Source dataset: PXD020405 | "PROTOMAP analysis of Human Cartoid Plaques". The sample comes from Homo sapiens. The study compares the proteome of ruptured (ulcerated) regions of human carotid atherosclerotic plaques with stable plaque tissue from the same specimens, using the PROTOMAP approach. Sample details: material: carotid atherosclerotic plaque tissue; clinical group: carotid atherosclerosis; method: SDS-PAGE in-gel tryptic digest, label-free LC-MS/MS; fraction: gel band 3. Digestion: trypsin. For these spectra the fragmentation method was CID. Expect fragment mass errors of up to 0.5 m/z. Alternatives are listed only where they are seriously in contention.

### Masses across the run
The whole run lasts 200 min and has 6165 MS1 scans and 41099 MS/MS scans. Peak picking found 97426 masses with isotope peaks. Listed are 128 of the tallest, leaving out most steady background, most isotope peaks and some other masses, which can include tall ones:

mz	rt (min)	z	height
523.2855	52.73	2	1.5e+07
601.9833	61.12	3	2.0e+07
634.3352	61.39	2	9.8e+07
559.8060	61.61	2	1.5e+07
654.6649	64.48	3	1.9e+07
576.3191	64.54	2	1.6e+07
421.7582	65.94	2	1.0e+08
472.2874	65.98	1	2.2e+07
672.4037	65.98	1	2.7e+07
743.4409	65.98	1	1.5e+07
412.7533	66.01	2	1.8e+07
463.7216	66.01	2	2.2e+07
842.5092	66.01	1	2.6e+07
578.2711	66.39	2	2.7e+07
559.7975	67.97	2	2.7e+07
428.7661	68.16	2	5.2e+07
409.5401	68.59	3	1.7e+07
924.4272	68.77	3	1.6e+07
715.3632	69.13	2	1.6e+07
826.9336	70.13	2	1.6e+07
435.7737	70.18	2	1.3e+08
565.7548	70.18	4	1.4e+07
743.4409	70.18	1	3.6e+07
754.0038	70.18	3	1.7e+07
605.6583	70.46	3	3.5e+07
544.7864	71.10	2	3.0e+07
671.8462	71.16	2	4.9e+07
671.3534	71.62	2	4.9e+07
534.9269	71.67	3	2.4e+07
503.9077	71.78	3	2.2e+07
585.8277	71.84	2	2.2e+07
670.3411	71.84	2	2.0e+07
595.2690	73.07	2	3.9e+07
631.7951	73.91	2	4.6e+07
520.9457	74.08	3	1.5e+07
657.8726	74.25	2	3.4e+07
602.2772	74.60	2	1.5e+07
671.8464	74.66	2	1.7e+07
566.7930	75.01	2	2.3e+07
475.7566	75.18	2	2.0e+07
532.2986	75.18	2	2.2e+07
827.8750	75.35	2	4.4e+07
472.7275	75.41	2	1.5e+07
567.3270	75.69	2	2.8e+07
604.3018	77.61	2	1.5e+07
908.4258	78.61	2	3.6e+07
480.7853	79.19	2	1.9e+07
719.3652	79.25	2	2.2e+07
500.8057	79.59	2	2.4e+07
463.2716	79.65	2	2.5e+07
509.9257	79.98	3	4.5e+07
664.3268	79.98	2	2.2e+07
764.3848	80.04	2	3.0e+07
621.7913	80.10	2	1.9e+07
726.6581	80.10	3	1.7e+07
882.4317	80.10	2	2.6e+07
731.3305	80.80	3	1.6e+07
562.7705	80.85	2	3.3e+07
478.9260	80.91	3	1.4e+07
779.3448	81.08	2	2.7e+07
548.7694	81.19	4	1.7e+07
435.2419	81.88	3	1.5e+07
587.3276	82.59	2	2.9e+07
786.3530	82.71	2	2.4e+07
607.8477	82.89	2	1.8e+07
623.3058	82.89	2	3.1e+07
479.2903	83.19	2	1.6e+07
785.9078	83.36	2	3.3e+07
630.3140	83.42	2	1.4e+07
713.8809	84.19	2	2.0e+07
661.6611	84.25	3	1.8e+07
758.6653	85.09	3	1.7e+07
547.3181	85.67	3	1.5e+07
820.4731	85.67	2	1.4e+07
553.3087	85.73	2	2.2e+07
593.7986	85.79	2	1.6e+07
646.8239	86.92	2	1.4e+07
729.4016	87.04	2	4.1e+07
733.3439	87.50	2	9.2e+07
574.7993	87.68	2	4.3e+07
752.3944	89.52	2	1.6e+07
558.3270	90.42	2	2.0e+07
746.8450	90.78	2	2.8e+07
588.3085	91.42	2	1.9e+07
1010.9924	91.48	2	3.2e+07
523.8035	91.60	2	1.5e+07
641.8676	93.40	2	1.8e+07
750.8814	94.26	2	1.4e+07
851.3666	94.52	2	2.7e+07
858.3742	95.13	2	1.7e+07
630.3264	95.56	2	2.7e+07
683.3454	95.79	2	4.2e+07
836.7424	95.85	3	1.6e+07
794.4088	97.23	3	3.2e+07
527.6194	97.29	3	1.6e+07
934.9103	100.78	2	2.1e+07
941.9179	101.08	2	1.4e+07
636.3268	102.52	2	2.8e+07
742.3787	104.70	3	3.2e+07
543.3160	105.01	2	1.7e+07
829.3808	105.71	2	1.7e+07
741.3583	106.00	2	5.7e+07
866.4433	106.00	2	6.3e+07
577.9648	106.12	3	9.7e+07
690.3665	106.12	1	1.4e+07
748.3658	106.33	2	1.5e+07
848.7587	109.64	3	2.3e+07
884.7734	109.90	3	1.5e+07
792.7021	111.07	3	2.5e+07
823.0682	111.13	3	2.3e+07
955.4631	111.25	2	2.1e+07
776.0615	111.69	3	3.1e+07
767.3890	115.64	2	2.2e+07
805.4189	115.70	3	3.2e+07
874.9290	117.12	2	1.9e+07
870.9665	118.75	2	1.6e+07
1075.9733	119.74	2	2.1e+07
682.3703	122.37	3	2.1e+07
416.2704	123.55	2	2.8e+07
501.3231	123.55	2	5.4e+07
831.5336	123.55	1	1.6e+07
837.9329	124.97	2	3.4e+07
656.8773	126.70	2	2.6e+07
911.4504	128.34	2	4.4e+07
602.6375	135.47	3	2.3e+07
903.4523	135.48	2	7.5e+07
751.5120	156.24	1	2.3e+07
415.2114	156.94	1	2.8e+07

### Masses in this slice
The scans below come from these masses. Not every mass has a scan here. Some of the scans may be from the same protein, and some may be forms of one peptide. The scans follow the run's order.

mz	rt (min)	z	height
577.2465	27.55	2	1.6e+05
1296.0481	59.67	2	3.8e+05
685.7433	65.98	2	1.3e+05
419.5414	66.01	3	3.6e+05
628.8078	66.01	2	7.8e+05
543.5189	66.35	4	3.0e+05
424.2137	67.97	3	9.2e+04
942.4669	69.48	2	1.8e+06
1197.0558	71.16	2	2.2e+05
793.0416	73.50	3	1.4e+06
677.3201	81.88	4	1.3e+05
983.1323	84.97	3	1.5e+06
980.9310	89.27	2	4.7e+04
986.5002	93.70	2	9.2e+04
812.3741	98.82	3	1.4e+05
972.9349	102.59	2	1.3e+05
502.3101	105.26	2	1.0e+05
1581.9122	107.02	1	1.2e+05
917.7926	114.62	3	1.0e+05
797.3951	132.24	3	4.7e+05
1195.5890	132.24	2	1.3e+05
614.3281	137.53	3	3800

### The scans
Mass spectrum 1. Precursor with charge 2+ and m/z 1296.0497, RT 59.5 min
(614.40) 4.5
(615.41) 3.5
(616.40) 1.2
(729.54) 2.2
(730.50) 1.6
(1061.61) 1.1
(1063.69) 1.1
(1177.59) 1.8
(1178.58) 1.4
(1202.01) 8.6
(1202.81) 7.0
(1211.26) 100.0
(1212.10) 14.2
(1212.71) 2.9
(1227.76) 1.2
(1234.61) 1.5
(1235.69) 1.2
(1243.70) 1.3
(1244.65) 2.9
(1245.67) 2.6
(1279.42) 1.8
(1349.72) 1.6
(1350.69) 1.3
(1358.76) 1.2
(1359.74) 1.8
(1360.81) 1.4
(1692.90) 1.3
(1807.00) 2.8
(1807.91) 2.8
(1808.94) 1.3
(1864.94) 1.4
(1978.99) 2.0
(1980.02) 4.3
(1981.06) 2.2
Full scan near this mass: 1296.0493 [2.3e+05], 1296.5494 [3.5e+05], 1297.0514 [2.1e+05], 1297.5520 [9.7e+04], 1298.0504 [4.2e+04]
Peak annotations: none made
Best candidate: not identified

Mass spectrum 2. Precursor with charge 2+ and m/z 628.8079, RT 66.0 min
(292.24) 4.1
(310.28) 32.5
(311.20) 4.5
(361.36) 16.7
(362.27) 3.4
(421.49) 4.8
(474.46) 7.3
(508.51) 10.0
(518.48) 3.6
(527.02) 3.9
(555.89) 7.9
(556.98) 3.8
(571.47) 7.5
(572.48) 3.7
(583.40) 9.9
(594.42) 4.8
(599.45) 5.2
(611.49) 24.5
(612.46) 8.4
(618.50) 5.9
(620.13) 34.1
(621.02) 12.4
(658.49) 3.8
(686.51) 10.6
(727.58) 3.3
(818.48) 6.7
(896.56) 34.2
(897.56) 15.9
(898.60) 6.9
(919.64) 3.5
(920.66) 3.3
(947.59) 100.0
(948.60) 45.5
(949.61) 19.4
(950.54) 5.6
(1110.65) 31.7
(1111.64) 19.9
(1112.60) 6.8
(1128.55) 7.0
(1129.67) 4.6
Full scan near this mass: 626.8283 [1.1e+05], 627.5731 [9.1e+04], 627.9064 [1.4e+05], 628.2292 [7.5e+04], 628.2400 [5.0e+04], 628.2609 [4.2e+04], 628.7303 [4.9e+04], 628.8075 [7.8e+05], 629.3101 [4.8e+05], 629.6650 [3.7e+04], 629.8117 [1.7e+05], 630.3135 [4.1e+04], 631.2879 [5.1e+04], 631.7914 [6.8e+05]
Peak annotations: 292.24 -> y2-H2O | 310.28 -> y2 | 361.36 -> b3 | 362.27 -> b3 isotope | 527.02 -> y8(2+) | 555.89 -> b9(2+) | 571.47 -> b5 | 572.48 -> b5 isotope | 599.45 -> y4 | 620.13 -> prec-H2O(2+) | 658.49 -> b6 | 686.51 -> y5 | 818.48 -> b7 | 896.56 -> y7 | 897.56 -> y7 isotope | 919.64 -> a8 | 947.59 -> b8 | 948.60 -> b8 isotope | 1110.65 -> b9 | 1111.64 -> b9 isotope
Best candidate: GFRPLSC(cam)EYK - 99%
From: Integrin alpha-8 (ITGA8, P53708)

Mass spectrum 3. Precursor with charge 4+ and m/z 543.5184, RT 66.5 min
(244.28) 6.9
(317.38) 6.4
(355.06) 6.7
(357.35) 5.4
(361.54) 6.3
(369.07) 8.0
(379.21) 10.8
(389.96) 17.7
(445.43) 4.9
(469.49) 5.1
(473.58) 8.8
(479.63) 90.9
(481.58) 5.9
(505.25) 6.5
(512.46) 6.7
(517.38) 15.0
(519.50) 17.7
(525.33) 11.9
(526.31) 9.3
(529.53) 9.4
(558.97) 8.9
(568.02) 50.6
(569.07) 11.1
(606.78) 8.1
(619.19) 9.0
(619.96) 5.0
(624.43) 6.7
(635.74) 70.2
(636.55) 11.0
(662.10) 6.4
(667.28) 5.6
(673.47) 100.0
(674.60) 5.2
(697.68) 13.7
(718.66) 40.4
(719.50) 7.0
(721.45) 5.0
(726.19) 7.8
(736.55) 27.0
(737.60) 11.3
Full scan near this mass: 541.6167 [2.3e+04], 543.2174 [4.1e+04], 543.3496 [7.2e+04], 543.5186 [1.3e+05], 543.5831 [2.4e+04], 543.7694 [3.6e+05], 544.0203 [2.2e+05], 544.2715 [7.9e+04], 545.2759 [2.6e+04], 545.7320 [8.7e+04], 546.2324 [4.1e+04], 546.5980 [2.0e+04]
Peak annotations: none made
Best candidate: unassigned

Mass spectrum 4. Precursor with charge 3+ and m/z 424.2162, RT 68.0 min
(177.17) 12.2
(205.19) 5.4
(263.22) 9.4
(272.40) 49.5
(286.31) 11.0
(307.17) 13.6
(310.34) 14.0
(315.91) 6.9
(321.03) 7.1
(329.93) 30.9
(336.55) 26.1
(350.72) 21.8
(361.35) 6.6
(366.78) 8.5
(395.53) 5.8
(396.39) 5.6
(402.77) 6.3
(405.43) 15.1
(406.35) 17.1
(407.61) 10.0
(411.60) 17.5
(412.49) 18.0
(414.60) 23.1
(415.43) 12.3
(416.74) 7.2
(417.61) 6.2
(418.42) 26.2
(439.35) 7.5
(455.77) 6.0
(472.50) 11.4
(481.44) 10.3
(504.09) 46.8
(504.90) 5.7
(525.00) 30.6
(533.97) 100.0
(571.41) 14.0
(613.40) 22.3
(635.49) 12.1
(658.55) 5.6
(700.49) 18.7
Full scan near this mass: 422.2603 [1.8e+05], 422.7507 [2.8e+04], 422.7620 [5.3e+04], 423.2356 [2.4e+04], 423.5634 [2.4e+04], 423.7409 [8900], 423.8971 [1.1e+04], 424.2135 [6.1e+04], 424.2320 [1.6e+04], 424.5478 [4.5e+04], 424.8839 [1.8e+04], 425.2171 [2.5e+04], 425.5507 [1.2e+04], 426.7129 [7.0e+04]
Relative to scan 2, this peptide measures about 14.03 Da heavier. Shared peaks include scan 2's b3, b5, b6 and y2. Moved by the same mass, divided by the ion's charge: that scan's y4 to 613.40, y5 to 700.49, y8(2+) to 533.97.
Peak annotations: 177.17 -> a2 | 205.19 -> b2 | 286.31 -> b5(2+) | 310.34 -> y2 | 321.03 -> b6-H2O(2+) | 329.93 -> b6(2+) | 350.72 -> y5(2+) | 361.35 -> b3 | 405.43 -> y9(3+) | 407.61 -> y6(2+) | 416.74 -> b7(2+) | 418.42 -> prec-H2O(3+) | 439.35 -> y3 | 455.77 -> y7(2+) | 472.50 -> b8-H2O(2+) | 481.44 -> b8(2+) | 525.00 -> y8-H2O(2+) | 533.97 -> y8(2+) | 571.41 -> b5 | 613.40 -> y4 | 658.55 -> b6 | 700.49 -> y5
Best candidate: GFRPLSC(pam)EYK - 90%
From: Integrin alpha-8 (ITGA8, P53708)

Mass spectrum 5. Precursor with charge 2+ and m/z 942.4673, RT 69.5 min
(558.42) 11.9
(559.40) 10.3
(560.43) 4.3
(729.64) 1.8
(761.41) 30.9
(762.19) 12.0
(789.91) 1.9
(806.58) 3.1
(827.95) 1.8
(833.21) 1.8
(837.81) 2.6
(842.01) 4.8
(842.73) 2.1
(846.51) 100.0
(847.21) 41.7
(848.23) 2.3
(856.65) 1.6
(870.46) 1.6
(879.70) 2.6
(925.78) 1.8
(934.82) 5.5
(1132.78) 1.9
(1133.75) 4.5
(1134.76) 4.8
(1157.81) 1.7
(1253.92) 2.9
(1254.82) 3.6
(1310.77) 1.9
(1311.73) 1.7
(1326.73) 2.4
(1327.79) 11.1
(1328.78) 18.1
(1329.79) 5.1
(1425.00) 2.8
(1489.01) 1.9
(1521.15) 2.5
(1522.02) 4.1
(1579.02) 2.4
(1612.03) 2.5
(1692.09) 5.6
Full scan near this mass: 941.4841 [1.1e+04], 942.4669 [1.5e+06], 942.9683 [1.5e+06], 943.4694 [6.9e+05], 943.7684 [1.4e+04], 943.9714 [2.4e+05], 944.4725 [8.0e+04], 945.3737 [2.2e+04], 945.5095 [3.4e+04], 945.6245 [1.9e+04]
Peak annotations: none made
Best candidate: unknown

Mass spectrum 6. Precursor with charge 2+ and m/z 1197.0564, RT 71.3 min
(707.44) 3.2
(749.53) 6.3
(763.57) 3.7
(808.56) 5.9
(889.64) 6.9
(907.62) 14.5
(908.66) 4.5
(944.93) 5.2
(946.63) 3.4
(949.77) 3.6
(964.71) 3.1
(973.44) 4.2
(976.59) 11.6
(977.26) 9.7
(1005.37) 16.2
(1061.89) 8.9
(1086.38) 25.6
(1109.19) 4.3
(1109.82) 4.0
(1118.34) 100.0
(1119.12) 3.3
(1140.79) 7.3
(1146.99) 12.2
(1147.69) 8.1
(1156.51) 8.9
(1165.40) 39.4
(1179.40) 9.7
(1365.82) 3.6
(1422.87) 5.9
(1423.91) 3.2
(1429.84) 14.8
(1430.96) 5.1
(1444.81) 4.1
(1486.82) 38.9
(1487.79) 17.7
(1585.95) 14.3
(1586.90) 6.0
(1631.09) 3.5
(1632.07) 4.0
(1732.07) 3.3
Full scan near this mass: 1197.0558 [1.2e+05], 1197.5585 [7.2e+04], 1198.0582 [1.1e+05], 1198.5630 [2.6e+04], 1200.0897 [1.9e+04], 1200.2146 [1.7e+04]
Peak annotations: 763.57 -> y7 | 808.56 -> b9 | 889.64 -> b10-H2O | 907.62 -> b10 | 908.66 -> b10 isotope | 946.63 -> b11-H2O | 964.71 -> b11 | 976.59 -> y20(2+) | 1005.37 -> y21(2+) | 1061.89 -> y22(2+) or b12 | 1109.19 -> y23-H2O(2+) | 1118.34 -> y23(2+) | 1146.99 -> y24(2+) | 1147.69 -> y11 | 1429.84 -> y14 | 1430.96 -> y14 isotope | 1444.81 -> b16 | 1486.82 -> y15 | 1487.79 -> y15 isotope | 1585.95 -> y16 | 1586.90 -> y16 isotope | 1631.09 -> b18 | 1632.07 -> b18 isotope | 1732.07 -> b19
Best candidate: TGP(ox)P(ox)GPP(ox)GVVGPQGPTGETGPM(ox)GER - 40%; or TGP(ox)P(ox)GPP(ox)GVVGPQGPTGETGP(ox)MGER - 20%; or another sequence or form - 40%
From: Collagen alpha-1(V) chain (COL5A1, P20908), if the peptide is right

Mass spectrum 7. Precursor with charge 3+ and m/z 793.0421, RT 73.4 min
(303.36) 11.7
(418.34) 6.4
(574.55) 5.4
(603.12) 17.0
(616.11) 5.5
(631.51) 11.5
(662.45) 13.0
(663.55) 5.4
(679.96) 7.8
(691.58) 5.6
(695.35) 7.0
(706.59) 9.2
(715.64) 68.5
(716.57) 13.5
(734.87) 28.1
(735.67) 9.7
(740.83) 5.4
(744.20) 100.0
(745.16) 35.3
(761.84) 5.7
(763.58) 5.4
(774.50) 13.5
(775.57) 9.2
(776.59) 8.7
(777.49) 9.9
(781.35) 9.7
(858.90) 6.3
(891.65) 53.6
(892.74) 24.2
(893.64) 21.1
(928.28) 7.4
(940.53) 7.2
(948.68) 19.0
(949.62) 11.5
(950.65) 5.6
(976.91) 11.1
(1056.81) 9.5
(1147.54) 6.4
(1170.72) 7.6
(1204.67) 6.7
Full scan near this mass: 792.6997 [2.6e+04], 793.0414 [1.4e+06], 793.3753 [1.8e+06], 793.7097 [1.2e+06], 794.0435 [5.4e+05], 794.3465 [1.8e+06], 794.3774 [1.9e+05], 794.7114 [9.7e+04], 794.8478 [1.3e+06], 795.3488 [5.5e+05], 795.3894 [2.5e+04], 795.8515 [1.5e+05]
Peak annotations: 303.36 -> y5(2+) | 574.55 -> y11(2+) | 603.12 -> y12(2+) | 616.11 -> b14(2+) | 662.45 -> y6 | 663.55 -> y6 isotope | 715.64 -> y14(2+) | 744.20 -> y15(2+) | 763.58 -> y7 | 774.50 -> b9-H2O | 891.65 -> b10 | 892.74 -> b10 isotope | 928.28 -> y19(2+) | 948.68 -> b11 | 949.62 -> y9 | 950.65 -> y9 isotope | 976.91 -> y20(2+) | 1147.54 -> y11 | 1204.67 -> y12
Best candidate: TGPP(ox)GPP(ox)GVVGPQGPTGETGPM(ox)GER - 20%; or TGPP(ox)GPP(ox)GVVGPQGPTGETGP(ox)MGER - 10%; or another sequence or form - 70%
From: Collagen alpha-1(V) chain (COL5A1, P20908), if the peptide is right

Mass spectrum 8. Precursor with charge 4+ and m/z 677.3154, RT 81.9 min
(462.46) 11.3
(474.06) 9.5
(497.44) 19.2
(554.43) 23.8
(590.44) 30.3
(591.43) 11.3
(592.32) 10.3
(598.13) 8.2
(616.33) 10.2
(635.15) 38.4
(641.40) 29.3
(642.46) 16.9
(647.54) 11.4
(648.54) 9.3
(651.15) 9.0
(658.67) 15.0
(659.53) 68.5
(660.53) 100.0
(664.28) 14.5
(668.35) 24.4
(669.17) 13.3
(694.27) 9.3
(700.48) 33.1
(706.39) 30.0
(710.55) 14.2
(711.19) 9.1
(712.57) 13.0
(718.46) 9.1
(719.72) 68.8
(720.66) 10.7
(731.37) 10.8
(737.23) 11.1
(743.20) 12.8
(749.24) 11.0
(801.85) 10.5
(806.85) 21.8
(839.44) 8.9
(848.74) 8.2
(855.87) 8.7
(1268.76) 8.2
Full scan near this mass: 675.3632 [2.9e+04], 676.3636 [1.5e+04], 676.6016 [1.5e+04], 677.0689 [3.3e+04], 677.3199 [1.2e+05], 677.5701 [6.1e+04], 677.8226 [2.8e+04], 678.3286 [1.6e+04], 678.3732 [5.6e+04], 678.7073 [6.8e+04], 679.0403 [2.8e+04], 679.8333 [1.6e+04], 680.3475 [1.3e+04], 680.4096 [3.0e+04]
Peak annotations: 497.44 -> b5 | 554.43 -> b6 | 590.44 -> b13(2+) | 641.40 -> b7 | 848.74 -> y18(2+)
Best candidate: (pyro)-QQSLGGSESPGPAPC(cam)SPGLSASPASSPGR - 50%; or SRGSPSSYNSSSSSPRYTSDLEQAR - 25%; or another sequence or form - 25%
From: FHF complex subunit HOOK-interacting protein 1B (FHIP1B, Q8N612), if the peptide is right

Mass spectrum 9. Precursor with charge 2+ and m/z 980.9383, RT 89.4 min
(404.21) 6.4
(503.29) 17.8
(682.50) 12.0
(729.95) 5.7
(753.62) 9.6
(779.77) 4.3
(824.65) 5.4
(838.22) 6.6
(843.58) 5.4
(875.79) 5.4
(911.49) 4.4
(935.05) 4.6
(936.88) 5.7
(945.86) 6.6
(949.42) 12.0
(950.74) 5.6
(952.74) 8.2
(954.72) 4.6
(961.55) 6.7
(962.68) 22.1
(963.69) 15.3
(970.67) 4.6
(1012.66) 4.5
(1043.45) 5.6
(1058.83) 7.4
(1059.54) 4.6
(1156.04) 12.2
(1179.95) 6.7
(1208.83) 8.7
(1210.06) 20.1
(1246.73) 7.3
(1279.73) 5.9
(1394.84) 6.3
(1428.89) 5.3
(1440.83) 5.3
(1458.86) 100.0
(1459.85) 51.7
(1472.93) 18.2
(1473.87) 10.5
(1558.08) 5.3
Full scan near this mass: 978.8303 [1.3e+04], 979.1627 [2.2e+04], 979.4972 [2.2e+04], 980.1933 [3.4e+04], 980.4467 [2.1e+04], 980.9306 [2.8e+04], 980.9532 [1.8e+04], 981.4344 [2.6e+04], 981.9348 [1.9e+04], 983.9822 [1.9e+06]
Peak annotations: 404.21 -> b3 | 503.29 -> b4 | 682.50 -> y5 | 729.95 -> y13(2+) | 753.62 -> y6 | 779.77 -> y14(2+) | 824.65 -> y7 | 843.58 -> y15(2+) | 911.49 -> y8 | 949.42 -> b8 | 1012.66 -> y9 | 1208.83 -> b11 | 1246.73 -> y11 | 1279.73 -> b12 | 1440.83 -> y13-H2O | 1458.86 -> y13 | 1459.85 -> y13 isotope
Best candidate: TC(pam)QVPDSM(ox)TSAAC(cam)FSLR - 70%; or another sequence or form - 30%
From: Integrin alpha-8 (ITGA8, P53708), if the peptide is right

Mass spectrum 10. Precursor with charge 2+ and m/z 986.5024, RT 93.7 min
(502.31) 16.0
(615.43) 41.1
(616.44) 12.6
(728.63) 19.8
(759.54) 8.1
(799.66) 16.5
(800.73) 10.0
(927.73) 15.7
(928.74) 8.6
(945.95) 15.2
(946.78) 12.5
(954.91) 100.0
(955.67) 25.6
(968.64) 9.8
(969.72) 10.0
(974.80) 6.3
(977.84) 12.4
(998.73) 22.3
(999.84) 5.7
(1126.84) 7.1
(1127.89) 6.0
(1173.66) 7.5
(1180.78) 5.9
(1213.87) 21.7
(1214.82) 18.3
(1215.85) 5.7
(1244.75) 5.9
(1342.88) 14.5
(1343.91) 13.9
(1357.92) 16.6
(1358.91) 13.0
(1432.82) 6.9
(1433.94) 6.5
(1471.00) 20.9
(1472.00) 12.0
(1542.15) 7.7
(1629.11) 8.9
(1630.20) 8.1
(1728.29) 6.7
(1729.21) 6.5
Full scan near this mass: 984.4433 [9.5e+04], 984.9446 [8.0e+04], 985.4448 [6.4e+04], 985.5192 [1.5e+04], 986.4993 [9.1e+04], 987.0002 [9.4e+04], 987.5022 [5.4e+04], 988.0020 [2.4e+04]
Peak annotations: 502.31 -> b5 or y4 | 615.43 -> y5 | 616.44 -> y5 isotope | 728.63 -> y6 | 759.54 -> b7 | 799.66 -> y7 | 800.73 -> y7 isotope | 927.73 -> y8 | 928.74 -> y8 isotope | 974.80 -> b9 | 977.84 -> prec-H2O(2+) | 998.73 -> y9 | 999.84 -> y9 isotope | 1126.84 -> y10 | 1127.89 -> y10 isotope | 1173.66 -> b11 | 1213.87 -> y11 | 1214.82 -> y11 isotope | 1244.75 -> b12 | 1342.88 -> y12 | 1343.91 -> y12 isotope | 1357.92 -> b13 | 1358.91 -> b13 isotope | 1471.00 -> y13 or b14 | 1542.15 -> y14 | 1629.11 -> y15 | 1630.20 -> y15 isotope | 1728.29 -> y16 | 1729.21 -> y16 isotope
Best candidate: PM(ox)VSAQESQAQAILQQAR - 65%; or P(ox)MVSAQESQAQAILQQAR - 35%
From: Collagen alpha-1(V) chain (COL5A1, P20908)

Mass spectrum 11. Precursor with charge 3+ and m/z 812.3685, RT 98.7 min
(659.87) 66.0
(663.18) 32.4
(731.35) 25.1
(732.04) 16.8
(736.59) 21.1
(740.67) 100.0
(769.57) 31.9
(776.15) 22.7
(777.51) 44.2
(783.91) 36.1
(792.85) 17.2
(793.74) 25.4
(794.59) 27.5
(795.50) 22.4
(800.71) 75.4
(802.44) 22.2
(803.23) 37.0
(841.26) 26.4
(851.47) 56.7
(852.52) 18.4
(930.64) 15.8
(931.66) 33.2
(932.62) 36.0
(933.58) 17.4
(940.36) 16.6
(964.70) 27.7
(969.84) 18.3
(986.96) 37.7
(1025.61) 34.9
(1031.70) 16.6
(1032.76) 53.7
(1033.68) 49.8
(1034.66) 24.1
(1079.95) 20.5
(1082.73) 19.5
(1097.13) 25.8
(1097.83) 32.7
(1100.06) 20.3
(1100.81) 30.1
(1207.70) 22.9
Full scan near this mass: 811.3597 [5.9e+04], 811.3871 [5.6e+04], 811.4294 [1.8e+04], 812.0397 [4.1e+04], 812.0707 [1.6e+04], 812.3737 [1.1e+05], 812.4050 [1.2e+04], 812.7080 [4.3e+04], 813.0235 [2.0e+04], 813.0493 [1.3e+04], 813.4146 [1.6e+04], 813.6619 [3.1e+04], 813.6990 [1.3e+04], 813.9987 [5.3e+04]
Peak annotations: 736.59 -> y6 or b12(2+) | 851.47 -> y7 | 852.52 -> y7 isotope | 964.70 -> y8 | 1082.73 -> b9-H2O | 1097.83 -> y18(2+) | 1100.81 -> b9 or b18-H2O(2+) | 1207.70 -> y10
Best candidate: QLEEERN(deam)SLQDQLDEEMEAK - 40%; or Q(deam)LEEERNSLQDQLDEEMEAK - 20%; or QLEEERNSLQ(deam)DQLDEEMEAK - 10%; or QLEEER(cit)NSLQDQLDEEMEAK - 5%; or another sequence or form - 25%
From: Myosin-11 (MYH11, P35749), if the peptide is right

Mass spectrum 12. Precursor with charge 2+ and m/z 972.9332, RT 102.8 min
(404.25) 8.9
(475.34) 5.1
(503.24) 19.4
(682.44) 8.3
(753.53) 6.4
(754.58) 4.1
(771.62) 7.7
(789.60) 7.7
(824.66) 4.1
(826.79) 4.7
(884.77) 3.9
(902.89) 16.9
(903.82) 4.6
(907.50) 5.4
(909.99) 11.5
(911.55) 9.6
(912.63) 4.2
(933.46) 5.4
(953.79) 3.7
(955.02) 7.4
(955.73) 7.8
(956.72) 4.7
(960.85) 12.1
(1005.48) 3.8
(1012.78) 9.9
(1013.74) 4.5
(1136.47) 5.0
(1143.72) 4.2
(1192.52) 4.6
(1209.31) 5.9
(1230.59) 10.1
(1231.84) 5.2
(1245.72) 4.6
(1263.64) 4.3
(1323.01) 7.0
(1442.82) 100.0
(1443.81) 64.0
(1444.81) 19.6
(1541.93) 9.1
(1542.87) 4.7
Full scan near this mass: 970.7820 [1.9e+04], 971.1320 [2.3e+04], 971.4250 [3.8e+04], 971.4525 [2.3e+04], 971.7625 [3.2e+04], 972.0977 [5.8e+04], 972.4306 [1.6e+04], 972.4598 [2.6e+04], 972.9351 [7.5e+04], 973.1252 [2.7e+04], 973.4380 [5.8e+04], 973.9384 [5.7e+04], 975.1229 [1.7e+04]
Peak annotations: 404.25 -> b3 | 475.34 -> a4 | 503.24 -> b4 | 682.44 -> y5 | 753.53 -> y6 | 754.58 -> y6 isotope | 771.62 -> y14(2+) | 824.66 -> y7 | 911.55 -> y8 | 912.63 -> y8 isotope | 933.46 -> b8 | 1012.78 -> y9 | 1013.74 -> y9 isotope | 1143.72 -> y10 | 1192.52 -> b11 | 1230.59 -> y11 | 1245.72 -> b12-H2O | 1263.64 -> b12 | 1442.82 -> y13 | 1443.81 -> y13 isotope | 1541.93 -> y14 | 1542.87 -> y14 isotope
Best candidate: TC(pam)QVPDSMTSAAC(cam)FSLR - 70%; or another sequence or form - 30%
From: Integrin alpha-8 (ITGA8, P53708), if the peptide is right

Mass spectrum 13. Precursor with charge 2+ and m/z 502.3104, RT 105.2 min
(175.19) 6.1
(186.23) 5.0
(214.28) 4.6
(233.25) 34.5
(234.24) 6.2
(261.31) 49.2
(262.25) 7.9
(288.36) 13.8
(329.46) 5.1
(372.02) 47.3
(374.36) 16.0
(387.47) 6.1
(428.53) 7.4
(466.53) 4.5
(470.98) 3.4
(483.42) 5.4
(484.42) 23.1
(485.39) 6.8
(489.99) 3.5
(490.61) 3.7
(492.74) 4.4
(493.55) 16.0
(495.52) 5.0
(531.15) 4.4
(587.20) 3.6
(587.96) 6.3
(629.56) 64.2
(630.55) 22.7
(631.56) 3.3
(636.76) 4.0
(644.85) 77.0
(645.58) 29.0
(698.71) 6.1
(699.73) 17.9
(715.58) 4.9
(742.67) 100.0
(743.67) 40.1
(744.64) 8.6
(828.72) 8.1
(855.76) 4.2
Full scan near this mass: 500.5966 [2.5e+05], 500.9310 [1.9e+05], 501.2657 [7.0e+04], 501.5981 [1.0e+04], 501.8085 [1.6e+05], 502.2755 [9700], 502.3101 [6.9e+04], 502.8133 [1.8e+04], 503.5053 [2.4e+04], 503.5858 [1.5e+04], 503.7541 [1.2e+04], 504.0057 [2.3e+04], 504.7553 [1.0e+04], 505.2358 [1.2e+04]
Peak annotations: 175.19 -> y1 | 233.25 -> a2 | 261.31 -> b2 | 288.36 -> y2 | 374.36 -> b3 | 493.55 -> prec-H2O(2+) | 629.56 -> b5 | 630.55 -> y5 | 631.56 -> y5 isotope | 743.67 -> y6 | 744.64 -> y6 isotope
Best candidate: M(ox)LIVRSLR - 85%; or FLIQNVLR isolated at M+1 - 10%
From: Dynein axonemal heavy chain 2 (DNAH2, Q9P225)

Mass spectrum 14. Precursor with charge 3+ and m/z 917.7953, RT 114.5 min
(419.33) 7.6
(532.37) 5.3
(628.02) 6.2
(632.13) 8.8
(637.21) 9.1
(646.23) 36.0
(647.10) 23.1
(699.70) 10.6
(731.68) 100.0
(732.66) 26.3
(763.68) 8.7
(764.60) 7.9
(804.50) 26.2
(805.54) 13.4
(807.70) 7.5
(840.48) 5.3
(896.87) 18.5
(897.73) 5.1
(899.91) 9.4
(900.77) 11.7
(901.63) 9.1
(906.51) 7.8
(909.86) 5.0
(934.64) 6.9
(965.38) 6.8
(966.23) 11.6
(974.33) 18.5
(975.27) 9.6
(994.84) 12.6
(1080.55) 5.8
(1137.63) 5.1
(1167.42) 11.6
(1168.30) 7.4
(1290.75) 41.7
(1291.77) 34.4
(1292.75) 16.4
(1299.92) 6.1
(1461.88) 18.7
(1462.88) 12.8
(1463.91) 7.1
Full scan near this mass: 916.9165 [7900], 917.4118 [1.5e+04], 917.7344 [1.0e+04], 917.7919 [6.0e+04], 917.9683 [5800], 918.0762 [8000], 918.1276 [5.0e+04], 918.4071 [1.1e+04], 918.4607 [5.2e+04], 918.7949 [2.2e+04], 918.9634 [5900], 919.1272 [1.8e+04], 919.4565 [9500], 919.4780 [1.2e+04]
Peak annotations: 419.33 -> y3 | 532.37 -> y4 | 637.21 -> b14-H2O(2+) | 646.23 -> b14(2+) | 731.68 -> y13(2+) | 807.70 -> y15-H2O(2+) | 900.77 -> y17-H2O(2+) | 909.86 -> y17(2+) | 934.64 -> b10 | 994.84 -> y19(2+) | 1167.42 -> b24(2+) | 1290.75 -> b14 | 1461.88 -> y13 | 1462.88 -> y13 isotope
Best candidate: GPP(ox)GRP(ox)GLP(ox)GADGLP(ox)GP(ox)PGTMLM(ox)LPFR - 15%; or GP(ox)PGRP(ox)GLP(ox)GADGLP(ox)GPP(ox)GTMLM(ox)LPFR - 15%; or GP(ox)PGRP(ox)GLP(ox)GADGLP(ox)GPPGTM(ox)LM(ox)LPFR - 5%; or another sequence or form - 65%
From: Collagen alpha-1(V) chain (COL5A1, P20908) (or a close relative), if the peptide is right

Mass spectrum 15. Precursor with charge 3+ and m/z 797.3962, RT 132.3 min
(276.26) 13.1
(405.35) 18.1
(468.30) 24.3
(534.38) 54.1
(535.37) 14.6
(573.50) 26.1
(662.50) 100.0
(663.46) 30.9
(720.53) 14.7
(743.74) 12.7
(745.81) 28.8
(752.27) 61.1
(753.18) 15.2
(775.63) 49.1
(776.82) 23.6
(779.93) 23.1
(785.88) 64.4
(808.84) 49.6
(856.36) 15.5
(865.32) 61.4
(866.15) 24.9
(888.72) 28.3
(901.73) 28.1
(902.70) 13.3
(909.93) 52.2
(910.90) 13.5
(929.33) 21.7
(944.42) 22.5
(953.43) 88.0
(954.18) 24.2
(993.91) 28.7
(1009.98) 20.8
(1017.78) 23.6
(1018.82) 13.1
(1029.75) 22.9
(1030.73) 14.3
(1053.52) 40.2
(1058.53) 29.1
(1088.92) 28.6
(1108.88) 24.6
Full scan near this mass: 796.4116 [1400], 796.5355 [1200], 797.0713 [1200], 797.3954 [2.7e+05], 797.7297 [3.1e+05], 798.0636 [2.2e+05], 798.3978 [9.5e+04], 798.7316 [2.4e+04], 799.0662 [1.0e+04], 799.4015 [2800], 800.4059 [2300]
Peak annotations: 276.26 -> y2 | 405.35 -> y3 | 534.38 -> y4 | 535.37 -> y4 isotope | 573.50 -> b6 | 662.50 -> y5 | 663.46 -> y5 isotope | 745.81 -> y12(2+) | 752.27 -> b14(2+) | 775.63 -> y6 | 776.82 -> y6 isotope | 808.84 -> b15(2+) | 856.36 -> b16-H2O(2+) | 865.32 -> b16(2+) | 888.72 -> y7 | 901.73 -> b9 | 902.70 -> b9 isotope | 909.93 -> y15(2+) | 929.33 -> b17(2+) | 953.43 -> y16(2+) | 993.91 -> b18(2+) | 1009.98 -> y17(2+) | 1017.78 -> y8 | 1018.82 -> y8 isotope | 1029.75 -> b10 | 1030.73 -> b10 isotope | 1053.52 -> y18(2+) | 1088.92 -> y19(2+) | 1108.88 -> b20(2+)
Best candidate: DVASLSSQLQDTQELLQEETR - 99%
From: Myosin-11 (MYH11, P35749)

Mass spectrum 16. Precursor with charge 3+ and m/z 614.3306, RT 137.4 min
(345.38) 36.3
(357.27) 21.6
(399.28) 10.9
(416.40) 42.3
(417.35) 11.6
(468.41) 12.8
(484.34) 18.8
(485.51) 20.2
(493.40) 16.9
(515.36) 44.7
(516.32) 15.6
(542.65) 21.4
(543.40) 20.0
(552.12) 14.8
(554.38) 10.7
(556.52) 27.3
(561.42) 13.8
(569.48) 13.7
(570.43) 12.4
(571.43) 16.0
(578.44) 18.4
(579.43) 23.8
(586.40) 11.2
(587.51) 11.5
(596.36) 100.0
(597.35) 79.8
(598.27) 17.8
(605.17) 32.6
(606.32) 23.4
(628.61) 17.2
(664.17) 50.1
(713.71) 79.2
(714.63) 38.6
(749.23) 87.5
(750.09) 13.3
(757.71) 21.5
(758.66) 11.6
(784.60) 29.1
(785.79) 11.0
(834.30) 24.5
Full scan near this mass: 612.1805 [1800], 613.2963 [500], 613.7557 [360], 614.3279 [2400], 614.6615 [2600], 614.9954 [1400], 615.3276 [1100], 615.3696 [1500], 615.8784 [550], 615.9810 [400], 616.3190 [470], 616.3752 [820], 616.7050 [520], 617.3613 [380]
Peak annotations: 345.38 -> y3 | 416.40 -> y4 | 417.35 -> y4 isotope | 485.51 -> y9(2+) | 493.40 -> b9(2+) | 515.36 -> y5 | 516.32 -> y5 isotope | 569.48 -> y11(2+) | 628.61 -> y6 | 664.17 -> b12(2+) | 713.71 -> b13(2+) | 749.23 -> b14(2+) | 757.71 -> y7 | 758.66 -> y7 isotope | 784.60 -> b15(2+) | 834.30 -> b16(2+)
Best candidate: VM(ox)AC(cam)EPPALVELVAAVR - 90%
From: Soluble scavenger receptor cysteine-rich domain-containing protein SSC5D (SSC5D, A1L4H1)

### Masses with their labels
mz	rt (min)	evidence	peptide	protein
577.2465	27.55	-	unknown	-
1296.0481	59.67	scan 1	unknown	-
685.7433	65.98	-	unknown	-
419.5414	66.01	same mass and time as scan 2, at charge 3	GFRPLSC(cam)EYK	ITGA8
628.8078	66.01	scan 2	GFRPLSC(cam)EYK	ITGA8
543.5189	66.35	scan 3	unknown	-
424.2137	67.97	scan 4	GFRPLSC(pam)EYK	ITGA8
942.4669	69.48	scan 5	unknown	-
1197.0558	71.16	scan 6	TGP(ox)P(ox)GPP(ox)GVVGPQGPTGETGPM(ox)GER (only a guess)	COL5A1, if the peptide is right
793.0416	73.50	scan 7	TGPP(ox)GPP(ox)GVVGPQGPTGETGPM(ox)GER (only a guess)	COL5A1, if the peptide is right
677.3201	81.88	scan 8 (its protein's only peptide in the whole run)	(pyro)-QQSLGGSESPGPAPC(cam)SPGLSASPASSPGR (only a guess)	FHIP1B, if the peptide is right (rests on one peptide)
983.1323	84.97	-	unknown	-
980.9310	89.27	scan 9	TC(pam)QVPDSM(ox)TSAAC(cam)FSLR (uncertain)	ITGA8, if the peptide is right
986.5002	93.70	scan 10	PM(ox)VSAQESQAQAILQQAR (site uncertain)	COL5A1
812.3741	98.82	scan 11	QLEEERN(deam)SLQDQLDEEMEAK (only a guess)	MYH11, if the peptide is right
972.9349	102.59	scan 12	TC(pam)QVPDSMTSAAC(cam)FSLR (uncertain)	ITGA8, if the peptide is right
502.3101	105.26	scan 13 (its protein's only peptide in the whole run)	M(ox)LIVRSLR	DNAH2 (rests on one peptide)
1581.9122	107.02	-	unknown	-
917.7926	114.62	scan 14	GPP(ox)GRP(ox)GLP(ox)GADGLP(ox)GP(ox)PGTMLM(ox)LPFR (only a guess)	COL5A1 (or a close relative), if the peptide is right
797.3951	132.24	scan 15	DVASLSSQLQDTQELLQEETR	MYH11
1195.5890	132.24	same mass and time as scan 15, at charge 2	DVASLSSQLQDTQELLQEETR	MYH11
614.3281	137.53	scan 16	VM(ox)AC(cam)EPPALVELVAAVR	SSC5D